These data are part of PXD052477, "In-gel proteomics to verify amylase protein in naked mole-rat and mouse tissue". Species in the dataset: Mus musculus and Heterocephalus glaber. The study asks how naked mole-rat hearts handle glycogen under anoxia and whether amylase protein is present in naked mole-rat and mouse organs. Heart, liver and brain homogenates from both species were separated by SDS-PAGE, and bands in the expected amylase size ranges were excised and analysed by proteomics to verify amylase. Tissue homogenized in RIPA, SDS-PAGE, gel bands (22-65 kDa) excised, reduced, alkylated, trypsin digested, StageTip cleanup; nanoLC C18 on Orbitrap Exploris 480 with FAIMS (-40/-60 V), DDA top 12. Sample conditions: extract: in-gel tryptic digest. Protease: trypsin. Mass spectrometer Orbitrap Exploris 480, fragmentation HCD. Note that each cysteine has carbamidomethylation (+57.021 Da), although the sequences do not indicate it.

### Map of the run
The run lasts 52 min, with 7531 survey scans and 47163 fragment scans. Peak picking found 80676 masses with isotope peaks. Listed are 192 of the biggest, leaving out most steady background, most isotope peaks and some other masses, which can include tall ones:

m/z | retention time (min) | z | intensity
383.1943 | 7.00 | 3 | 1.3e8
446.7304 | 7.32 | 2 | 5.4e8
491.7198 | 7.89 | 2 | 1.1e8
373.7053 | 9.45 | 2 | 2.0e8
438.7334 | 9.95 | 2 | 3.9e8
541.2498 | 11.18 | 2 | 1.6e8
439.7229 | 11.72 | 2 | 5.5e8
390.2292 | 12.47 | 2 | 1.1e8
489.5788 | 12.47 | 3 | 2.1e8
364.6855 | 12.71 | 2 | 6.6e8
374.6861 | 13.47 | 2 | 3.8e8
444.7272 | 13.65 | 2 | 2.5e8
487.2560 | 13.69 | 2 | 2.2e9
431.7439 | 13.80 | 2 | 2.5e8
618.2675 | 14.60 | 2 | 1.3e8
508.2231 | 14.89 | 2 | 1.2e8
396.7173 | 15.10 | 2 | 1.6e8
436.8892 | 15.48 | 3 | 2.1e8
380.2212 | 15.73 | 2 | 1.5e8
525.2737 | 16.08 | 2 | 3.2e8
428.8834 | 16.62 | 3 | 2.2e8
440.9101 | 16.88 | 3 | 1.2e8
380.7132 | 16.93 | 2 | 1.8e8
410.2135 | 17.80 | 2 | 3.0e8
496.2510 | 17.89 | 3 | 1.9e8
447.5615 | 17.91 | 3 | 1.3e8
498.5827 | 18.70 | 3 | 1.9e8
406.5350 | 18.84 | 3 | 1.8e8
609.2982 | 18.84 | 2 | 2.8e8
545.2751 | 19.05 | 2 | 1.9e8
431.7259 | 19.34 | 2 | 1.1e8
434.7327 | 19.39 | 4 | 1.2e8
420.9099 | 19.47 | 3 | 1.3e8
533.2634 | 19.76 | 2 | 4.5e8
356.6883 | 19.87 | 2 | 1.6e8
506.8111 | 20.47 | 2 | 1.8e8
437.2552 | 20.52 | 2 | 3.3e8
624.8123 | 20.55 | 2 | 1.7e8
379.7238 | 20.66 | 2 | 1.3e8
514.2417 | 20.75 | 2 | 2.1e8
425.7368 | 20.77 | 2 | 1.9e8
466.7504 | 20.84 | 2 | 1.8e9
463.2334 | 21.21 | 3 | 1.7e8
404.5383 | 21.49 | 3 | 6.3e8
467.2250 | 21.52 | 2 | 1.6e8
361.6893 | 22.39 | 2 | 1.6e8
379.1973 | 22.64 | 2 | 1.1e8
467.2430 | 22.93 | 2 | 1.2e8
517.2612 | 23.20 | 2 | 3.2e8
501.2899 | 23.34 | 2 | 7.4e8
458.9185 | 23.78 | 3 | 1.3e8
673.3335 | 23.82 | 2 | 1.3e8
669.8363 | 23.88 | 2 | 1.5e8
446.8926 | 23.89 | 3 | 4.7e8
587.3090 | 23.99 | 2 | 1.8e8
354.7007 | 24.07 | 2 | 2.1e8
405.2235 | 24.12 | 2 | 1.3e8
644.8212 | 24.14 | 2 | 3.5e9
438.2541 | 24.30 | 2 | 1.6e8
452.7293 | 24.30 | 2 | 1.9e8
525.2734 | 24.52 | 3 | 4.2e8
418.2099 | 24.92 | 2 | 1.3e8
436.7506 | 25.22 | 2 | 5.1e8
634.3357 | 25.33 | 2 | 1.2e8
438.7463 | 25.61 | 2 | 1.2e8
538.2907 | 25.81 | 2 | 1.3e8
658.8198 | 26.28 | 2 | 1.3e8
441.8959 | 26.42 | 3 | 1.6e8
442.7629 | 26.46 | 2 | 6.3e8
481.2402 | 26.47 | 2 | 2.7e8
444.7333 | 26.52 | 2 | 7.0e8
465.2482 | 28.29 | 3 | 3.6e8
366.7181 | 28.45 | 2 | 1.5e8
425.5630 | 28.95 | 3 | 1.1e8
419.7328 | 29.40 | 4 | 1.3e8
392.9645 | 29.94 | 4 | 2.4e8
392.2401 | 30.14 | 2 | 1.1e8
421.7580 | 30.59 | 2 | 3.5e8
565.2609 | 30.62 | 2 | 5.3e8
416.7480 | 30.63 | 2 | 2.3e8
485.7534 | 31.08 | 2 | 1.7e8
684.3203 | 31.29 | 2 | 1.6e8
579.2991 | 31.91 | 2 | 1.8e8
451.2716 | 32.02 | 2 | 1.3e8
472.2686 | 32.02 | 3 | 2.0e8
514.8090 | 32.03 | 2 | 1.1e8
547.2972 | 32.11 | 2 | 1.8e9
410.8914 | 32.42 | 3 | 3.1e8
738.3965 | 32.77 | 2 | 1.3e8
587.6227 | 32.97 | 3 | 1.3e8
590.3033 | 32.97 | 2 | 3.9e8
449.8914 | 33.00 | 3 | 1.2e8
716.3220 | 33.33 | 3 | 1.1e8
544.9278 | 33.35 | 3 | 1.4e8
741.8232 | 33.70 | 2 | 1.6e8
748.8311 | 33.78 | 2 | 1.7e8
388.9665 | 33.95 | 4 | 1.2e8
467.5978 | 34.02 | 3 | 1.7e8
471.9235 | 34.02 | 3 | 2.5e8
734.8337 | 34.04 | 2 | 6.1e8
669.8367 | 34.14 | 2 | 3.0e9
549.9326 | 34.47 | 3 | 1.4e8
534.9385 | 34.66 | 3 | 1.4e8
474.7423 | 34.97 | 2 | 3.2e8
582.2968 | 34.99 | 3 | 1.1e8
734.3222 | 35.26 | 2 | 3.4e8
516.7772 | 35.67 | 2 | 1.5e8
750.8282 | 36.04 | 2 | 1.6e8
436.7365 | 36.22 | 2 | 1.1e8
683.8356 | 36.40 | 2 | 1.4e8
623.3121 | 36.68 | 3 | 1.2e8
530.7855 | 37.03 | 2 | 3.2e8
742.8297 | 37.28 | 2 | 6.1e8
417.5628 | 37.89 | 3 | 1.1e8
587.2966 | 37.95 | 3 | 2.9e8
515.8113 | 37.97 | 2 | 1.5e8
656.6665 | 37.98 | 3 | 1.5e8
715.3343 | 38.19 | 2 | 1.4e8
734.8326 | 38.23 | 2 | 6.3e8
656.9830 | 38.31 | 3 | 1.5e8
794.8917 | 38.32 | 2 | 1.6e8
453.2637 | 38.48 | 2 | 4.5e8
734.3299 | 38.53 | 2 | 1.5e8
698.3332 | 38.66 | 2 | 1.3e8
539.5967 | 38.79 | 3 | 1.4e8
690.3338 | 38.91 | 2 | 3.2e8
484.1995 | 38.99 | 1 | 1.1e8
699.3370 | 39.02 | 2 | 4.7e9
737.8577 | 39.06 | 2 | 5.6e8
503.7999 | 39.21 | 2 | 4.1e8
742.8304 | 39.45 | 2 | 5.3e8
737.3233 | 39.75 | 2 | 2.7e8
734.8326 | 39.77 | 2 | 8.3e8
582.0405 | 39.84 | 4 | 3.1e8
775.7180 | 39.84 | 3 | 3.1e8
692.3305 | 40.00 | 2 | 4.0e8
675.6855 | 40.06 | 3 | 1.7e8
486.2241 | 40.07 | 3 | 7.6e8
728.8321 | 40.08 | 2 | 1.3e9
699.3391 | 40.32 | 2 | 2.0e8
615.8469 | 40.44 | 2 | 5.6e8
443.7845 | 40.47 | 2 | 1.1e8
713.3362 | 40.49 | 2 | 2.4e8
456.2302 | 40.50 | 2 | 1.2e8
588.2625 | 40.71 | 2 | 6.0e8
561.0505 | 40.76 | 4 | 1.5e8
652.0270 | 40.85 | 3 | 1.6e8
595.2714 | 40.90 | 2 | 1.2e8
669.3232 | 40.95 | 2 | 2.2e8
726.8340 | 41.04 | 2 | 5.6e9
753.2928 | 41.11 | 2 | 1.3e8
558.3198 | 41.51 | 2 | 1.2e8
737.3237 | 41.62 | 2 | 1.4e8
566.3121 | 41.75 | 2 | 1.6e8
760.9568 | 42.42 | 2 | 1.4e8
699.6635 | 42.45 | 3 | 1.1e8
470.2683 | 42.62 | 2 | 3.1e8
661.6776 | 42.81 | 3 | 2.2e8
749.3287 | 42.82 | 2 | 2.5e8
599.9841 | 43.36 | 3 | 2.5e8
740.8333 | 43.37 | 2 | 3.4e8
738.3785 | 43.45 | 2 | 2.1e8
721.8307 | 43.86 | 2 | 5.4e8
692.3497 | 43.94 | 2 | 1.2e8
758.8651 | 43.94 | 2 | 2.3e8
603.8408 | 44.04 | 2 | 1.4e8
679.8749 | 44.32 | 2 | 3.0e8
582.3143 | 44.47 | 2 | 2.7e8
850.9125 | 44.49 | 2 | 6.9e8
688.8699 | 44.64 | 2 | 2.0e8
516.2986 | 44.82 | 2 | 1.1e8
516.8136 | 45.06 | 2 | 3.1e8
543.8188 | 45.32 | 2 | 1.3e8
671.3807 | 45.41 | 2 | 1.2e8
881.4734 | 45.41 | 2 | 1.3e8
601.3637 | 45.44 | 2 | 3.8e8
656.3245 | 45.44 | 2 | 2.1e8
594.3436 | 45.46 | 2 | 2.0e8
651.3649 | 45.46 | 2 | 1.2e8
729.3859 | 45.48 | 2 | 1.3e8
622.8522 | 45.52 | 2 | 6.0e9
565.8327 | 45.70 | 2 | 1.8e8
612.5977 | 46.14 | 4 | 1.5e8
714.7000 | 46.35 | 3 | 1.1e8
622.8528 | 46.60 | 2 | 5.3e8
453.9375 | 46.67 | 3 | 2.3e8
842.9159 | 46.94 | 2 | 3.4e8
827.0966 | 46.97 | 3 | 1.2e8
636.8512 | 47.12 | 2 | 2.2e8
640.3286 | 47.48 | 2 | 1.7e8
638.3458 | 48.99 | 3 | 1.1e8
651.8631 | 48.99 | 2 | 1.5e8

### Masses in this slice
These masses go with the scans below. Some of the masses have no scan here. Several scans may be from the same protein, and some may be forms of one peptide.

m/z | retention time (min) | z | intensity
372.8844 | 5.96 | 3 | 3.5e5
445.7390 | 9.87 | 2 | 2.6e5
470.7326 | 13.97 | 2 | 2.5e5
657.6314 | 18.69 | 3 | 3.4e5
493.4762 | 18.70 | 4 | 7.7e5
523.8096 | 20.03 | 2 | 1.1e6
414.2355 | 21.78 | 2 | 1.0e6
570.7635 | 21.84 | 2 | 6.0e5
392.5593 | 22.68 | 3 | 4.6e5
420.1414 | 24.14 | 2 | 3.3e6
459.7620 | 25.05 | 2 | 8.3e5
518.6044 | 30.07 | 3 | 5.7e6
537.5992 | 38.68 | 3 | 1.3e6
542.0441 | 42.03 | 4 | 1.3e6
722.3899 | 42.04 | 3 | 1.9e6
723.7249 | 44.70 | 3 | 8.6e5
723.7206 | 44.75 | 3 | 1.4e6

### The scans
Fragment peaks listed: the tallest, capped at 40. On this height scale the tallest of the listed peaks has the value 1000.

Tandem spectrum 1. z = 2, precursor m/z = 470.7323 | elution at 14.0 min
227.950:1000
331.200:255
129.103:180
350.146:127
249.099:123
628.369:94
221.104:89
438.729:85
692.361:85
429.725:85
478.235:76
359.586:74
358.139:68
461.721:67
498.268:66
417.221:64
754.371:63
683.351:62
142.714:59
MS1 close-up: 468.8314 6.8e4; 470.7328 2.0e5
Peptide: (pyro)-QHTIM(ox)PSK
Confidence in the match: 99%
Fragment assignments:
- 129.103: y1-H2O
- 221.104: a2
- 249.099: b2
- 331.200: y3
- 350.146: b3
- 461.721: p-H2O 2+
- 478.235: y4
- 628.369: y6-CH4SO
- 692.361: y6

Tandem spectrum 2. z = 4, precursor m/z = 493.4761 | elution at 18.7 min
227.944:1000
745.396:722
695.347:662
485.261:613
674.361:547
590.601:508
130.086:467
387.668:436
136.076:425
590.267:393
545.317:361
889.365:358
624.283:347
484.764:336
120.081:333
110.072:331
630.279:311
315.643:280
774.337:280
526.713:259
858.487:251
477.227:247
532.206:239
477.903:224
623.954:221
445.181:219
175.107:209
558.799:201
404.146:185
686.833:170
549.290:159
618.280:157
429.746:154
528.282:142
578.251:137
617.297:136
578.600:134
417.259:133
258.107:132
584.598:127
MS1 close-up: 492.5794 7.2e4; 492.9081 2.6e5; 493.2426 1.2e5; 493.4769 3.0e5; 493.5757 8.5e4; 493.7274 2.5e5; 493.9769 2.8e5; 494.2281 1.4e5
Peptide: TTSRPQTFYDGSHSCAR
Confidence in the match: 90%
Fragment assignments:
- 110.072: immonium H
- 120.081: immonium F
- 136.076: immonium Y
- 175.107: a2
- 315.643: y5 2+
- 387.668: y7 2+
- 445.181: y8 2+
- 526.713: y9 2+
- 590.267: y15 3+
- 590.601: y15 3+ iso1
- 623.954: y16 3+
- 624.283: y16 3+ iso1
- 630.279: y5
- 774.337: y7
- 889.365: y8

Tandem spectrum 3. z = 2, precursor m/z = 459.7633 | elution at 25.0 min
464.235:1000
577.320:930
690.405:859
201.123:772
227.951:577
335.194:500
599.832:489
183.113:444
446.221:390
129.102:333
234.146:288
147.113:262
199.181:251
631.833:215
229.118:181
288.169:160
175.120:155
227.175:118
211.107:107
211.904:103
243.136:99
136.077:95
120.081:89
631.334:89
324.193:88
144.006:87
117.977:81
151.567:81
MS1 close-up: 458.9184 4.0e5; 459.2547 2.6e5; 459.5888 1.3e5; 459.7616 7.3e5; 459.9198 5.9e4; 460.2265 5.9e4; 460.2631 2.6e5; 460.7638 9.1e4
Peptide: EVLIETSK
Confidence in the match: 99%
Fragment assignments:
- 129.102: y1-H2O
- 147.113: y1
- 199.181: int LI-CO
- 201.123: a2
- 211.107: b2-H2O
- 227.175: int LI
- 229.118: b2
- 234.146: y2
- 243.136: int IE
- 324.193: b3-H2O
- 335.194: y3
- 446.221: y4-H2O
- 464.235: y4
- 577.320: y5
- 690.405: y6

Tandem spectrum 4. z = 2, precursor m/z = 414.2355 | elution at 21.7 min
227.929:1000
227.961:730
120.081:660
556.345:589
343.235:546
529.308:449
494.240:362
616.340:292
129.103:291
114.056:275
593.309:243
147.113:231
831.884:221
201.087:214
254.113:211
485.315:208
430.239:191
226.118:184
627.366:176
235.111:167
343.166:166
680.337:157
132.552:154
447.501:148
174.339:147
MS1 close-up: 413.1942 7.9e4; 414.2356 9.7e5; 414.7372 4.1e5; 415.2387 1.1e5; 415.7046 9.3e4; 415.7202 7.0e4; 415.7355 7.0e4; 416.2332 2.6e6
Peptide: (ac)-ASAAAAPVK
Confidence in the match: 99%
Fragment assignments:
- 114.056: b1
- 129.103: y1-H2O
- 147.113: y1
- 201.087: b2
- 254.113: b3-H2O
- 343.166: b4
- 343.235: y3
- 485.315: y5
- 556.345: y6

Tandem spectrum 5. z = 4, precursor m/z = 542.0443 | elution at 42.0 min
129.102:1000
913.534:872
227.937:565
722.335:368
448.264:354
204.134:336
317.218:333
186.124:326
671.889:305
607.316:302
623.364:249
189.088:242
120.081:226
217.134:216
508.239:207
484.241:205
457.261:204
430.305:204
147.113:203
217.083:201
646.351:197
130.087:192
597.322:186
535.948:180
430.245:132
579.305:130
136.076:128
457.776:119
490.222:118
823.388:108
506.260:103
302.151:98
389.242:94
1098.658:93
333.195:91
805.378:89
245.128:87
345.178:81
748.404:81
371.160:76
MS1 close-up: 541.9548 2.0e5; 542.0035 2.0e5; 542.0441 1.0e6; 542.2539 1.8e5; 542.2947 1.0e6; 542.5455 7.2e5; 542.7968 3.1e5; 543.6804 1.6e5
Peptide: SEKYVDTPFGKPSDALILGK
Confidence in the match: 99%
Fragment assignments:
- 120.081: immonium F
- 129.102: y1-H2O
- 130.087: y1-NH3
- 136.076: immonium Y
- 147.113: y1
- 186.124: y2-H2O
- 189.088: a2
- 204.134: y2
- 217.083: b2
- 217.134: int PF-CO
- 245.128: int PF
- 302.151: int PFG
- 317.218: y3
- 333.195: int FGK
- 345.178: b3
- 371.160: int PSDA
- 430.245: int PFGK
- 430.305: y4
- 448.264: y13 3+
- 484.241: int PSDAL
- 490.222: b4-H2O
- 506.260: int KYVD
- 508.239: b4
- 597.322: int PSDALI
- 607.316: b5
- 623.364: y12 2+
- 671.889: y13 2+
- 722.335: b6
- 805.378: b7-H2O
- 823.388: b7
- 913.534: y9
- 1098.658: y11

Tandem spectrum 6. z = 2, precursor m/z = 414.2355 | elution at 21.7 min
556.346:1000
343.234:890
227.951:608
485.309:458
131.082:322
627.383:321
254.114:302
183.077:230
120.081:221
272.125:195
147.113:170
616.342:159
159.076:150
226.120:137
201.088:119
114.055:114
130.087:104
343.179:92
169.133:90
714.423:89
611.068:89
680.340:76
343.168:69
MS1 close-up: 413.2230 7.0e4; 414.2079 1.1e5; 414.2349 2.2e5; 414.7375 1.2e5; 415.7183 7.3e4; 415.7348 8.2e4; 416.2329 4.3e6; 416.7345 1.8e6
Same precursor as scan 4 and at about the same time. Shared peaks include that scan's b1, b2, y1, y3, y5 and y6.
Peptide: (ac)-ASAAAAPVK
Confidence in the match: 99%
Fragment assignments:
- 114.055: b1
- 130.087: y1-NH3
- 131.082: int SA-CO
- 147.113: y1
- 159.076: int SA
- 183.077: b2-H2O
- 201.088: b2
- 254.114: b3-H2O
- 272.125: b3
- 343.234: y3
- 485.309: y5
- 556.346: y6
- 627.383: y7
- 714.423: y8

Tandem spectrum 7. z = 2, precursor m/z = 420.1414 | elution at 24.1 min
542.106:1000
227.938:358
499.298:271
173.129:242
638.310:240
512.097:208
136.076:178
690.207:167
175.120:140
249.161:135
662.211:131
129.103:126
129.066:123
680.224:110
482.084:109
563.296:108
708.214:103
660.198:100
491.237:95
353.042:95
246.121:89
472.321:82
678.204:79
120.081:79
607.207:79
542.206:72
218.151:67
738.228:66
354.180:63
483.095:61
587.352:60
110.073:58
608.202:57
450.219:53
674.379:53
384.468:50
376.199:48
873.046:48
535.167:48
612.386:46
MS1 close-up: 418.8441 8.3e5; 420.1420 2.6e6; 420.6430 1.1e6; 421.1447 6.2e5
Peptide: unknown

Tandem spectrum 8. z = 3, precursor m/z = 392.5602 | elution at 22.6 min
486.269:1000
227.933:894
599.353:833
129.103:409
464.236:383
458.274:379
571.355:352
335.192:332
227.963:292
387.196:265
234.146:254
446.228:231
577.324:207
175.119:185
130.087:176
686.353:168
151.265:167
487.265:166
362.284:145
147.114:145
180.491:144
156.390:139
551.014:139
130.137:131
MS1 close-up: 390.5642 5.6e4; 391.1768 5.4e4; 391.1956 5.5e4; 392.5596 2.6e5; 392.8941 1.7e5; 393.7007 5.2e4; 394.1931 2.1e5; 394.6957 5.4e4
Compared with scan 3, this peptide measures about 257.15 Da heavier. Recurring here: scan 3's y1, y2, y3, y4 and y5. Moved by the same mass: that scan's b2 to 486.269 (b4 here).
Peptide: TREVLIETSK
Confidence in the match: 99%
Fragment assignments:
- 129.103: y1-H2O
- 130.087: y1-NH3
- 147.114: y1
- 234.146: y2
- 335.192: y3
- 387.196: b3
- 446.228: y4-H2O
- 458.274: a4
- 464.236: y4
- 486.269: b4
- 571.355: a5
- 577.324: y5
- 599.353: b5

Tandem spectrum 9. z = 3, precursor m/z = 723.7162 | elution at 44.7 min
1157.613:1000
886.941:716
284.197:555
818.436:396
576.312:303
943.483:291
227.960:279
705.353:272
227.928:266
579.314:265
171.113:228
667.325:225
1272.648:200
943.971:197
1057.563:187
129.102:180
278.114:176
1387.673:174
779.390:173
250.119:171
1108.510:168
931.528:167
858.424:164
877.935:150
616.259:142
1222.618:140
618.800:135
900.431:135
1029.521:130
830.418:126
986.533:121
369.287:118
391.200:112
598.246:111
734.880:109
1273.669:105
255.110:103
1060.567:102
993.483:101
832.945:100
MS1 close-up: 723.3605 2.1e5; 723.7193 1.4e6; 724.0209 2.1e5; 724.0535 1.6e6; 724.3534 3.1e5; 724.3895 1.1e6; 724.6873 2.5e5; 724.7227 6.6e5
Peptide: IGIIGGTGLDDPEILEGRSEK
Confidence in the match: 99%
Fragment assignments:
- 129.102: y1-H2O
- 171.113: b2
- 284.197: b3
- 576.312: y5
- 579.314: y10 2+
- 705.353: y6
- 779.390: y14 2+
- 818.436: y7
- 858.424: y16 2+
- 877.935: y17-H2O 2+
- 886.941: y17 2+
- 931.528: y8
- 943.483: y18 2+
- 1060.567: y9
- 1157.613: y10
- 1272.648: y11
- 1387.673: y12

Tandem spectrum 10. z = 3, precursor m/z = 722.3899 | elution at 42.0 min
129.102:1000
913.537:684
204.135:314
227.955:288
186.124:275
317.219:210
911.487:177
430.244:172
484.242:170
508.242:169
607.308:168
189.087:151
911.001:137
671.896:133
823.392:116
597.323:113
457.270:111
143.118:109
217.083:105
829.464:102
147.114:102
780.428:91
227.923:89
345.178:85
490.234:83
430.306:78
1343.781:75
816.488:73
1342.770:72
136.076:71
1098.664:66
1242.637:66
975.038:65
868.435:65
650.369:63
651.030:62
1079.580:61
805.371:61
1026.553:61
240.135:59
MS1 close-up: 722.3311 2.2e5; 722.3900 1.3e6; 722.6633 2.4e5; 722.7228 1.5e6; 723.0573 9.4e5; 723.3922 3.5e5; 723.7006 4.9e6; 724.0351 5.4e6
Same neutral mass as scan 5, in a different charge state and at about the same time. Recurring here: scan 5's b7, y1, y2, y3, y4, y9, y11 and y13 2+.
Peptide: SEKYVDTPFGKPSDALILGK
Confidence in the match: 99%
Fragment assignments:
- 129.102: y1-H2O
- 136.076: immonium Y
- 147.114: y1
- 186.124: y2-H2O
- 189.087: a2
- 204.135: y2
- 217.083: b2
- 317.219: y3
- 345.178: b3
- 430.244: int PFGK
- 430.306: y4
- 457.270: y9 2+
- 484.242: int PSDAL
- 490.234: b4-H2O
- 508.242: b4
- 597.323: int PSDALI
- 607.308: b5
- 650.369: y18 3+
- 671.896: y13 2+
- 805.371: b7-H2O
- 816.488: y8
- 823.392: b7
- 829.464: y16 2+
- 868.435: b16 2+
- 911.001: y17 2+
- 913.537: y9
- 975.038: y18 2+
- 1098.664: y11
- 1342.770: y13
- 1343.781: y13 iso1

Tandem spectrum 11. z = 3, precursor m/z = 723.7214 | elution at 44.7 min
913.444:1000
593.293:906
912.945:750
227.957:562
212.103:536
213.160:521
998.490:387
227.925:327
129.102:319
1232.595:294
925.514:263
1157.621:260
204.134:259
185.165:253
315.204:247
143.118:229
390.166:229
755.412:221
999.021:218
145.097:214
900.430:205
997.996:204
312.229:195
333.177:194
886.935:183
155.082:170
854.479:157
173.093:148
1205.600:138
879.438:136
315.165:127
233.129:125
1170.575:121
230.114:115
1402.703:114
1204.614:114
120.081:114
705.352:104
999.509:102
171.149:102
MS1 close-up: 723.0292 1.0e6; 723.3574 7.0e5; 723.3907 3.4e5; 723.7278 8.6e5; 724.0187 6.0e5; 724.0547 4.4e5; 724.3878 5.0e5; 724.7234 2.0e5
Peptide: VLVVGMGNSGTDIAVEASHLAK with an M+1 precursor
Confidence in the match: 90%
Fragment assignments:
- 129.102: y1-H2O
- 185.165: a2
- 213.160: b2
- 312.229: b3
- 755.412: y7
- 854.479: y8
- 879.438: y18 2+
- 925.514: y9
- 998.490: b11-NH3

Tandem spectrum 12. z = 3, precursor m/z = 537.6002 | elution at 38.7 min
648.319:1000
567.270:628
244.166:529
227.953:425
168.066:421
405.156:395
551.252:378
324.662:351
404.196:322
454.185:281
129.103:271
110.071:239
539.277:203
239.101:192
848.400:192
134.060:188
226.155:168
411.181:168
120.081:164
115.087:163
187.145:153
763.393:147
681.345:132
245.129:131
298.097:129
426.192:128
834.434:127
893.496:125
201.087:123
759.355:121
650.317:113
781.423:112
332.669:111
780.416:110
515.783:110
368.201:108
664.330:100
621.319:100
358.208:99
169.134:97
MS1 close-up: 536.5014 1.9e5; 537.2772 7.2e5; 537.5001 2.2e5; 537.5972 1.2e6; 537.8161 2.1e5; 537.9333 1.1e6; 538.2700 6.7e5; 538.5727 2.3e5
Peptide: GVCHIPVAEPFCPK
Confidence in the match: 99%
Fragment assignments:
- 110.071: immonium H
- 120.081: immonium F
- 129.103: a2
- 201.087: int AE
- 226.155: y2-H2O
- 244.166: y2
- 245.129: int PF
- 298.097: int CH
- 324.662: y5 2+
- 332.669: b6 2+
- 404.196: y3
- 411.181: int CHI
- 426.192: a4
- 454.185: b4
- 539.277: a5
- 567.270: b5
- 648.319: y5
- 664.330: b6
- 759.355: y6-H2O
- 763.393: b7
- 834.434: b8
- 848.400: y7

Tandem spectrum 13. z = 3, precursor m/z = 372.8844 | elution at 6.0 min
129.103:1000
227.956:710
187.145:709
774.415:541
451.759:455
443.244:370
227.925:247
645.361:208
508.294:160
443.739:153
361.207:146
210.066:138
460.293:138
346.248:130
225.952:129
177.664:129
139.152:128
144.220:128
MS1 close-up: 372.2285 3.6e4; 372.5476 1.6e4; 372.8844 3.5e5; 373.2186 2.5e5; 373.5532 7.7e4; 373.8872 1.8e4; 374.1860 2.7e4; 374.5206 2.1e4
Peptide: TLKENANKAK
Confidence in the match: 99%
Fragment assignments:
- 129.103: y1-H2O
- 187.145: a2
- 346.248: y3
- 443.244: y8-NH3 2+
- 451.759: y8 2+
- 460.293: y4
- 508.294: y9 2+
- 645.361: y6
- 774.415: y7

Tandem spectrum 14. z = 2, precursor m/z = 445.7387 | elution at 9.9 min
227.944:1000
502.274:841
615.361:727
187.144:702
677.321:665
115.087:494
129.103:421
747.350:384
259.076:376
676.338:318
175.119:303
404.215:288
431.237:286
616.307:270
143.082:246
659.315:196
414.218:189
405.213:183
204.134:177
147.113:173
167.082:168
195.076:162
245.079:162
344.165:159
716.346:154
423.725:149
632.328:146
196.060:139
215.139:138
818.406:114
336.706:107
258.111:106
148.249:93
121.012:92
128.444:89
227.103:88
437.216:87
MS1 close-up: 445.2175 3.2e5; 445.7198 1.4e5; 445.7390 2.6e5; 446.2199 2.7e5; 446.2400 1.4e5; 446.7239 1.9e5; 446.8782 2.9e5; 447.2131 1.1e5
Peptide: unassigned

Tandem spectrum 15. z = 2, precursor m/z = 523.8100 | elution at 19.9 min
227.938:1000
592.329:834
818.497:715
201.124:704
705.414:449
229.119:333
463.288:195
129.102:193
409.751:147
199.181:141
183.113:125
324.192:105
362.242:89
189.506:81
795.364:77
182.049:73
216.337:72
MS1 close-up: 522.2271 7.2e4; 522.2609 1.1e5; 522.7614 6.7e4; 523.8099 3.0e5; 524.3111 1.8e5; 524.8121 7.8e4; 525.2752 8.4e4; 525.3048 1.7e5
Relative to scan 3, the neutral mass is about 128.09 Da heavier. Recurring here: that scan's b2. Shifted by that mass: scan 3's y2 to 362.242 (y3 here), y3 to 463.288 (y4 here), y4 to 592.329 (y5 here), y5 to 705.414 (y6 here), y6 to 818.497 (y7 here).
Peptide: EVLIETSKK
Confidence in the match: 99%
Fragment assignments:
- 129.102: y1-H2O
- 201.124: a2
- 229.119: b2
- 324.192: b3-H2O
- 362.242: y3
- 409.751: y7 2+
- 463.288: y4
- 592.329: y5
- 705.414: y6
- 818.497: y7

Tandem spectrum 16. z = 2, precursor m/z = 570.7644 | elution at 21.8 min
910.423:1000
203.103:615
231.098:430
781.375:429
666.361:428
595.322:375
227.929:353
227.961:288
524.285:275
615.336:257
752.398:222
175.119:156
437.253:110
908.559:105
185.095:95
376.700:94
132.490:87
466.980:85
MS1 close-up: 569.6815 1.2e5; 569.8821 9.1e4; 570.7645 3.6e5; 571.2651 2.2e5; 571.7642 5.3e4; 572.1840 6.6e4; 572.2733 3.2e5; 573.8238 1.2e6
Peptide: TEEDAASYVR
Confidence in the match: 99%
Fragment assignments:
- 175.119: y1
- 203.103: a2
- 231.098: b2
- 437.253: y3
- 524.285: y4
- 595.322: y5
- 666.361: y6
- 910.423: y8

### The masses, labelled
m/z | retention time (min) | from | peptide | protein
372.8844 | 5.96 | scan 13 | TLKENANKAK | MTAP
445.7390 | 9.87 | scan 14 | unlabelled | -
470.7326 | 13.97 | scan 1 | (pyro)-QHTIM(ox)PSK | MTAP
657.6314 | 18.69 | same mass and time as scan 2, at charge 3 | TTSRPQTFYDGSHSCAR | MTAP
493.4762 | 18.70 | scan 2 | TTSRPQTFYDGSHSCAR | MTAP
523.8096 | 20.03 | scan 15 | EVLIETSKK | MTAP
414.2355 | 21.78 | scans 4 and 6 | (ac)-ASAAAAPVK | MTAP
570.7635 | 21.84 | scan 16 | TEEDAASYVR | Prkar1a
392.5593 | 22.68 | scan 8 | TREVLIETSK | MTAP
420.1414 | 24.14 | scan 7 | unlabelled | -
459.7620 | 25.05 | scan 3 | EVLIETSK | MTAP
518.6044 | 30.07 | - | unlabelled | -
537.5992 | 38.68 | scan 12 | GVCHIPVAEPFCPK | MTAP
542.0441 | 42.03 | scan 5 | SEKYVDTPFGKPSDALILGK | MTAP
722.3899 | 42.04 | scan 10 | SEKYVDTPFGKPSDALILGK | MTAP
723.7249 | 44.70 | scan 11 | VLVVGMGNSGTDIAVEASHLAK with an M+1 precursor | Fmo1
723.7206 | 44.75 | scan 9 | IGIIGGTGLDDPEILEGRSEK | MTAP

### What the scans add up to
- Scans 1, 2, 3, 4, 5, 6, 8, 9, 10, 12, 13 and 15: 10 peptides of S-methyl-5'-thioadenosine phosphorylase (MTAP, A0A0P6J985, Heterocephalus glaber). These scans cover residues 2-48, 63-70, 116-157 and 238-247 of its 282 residues.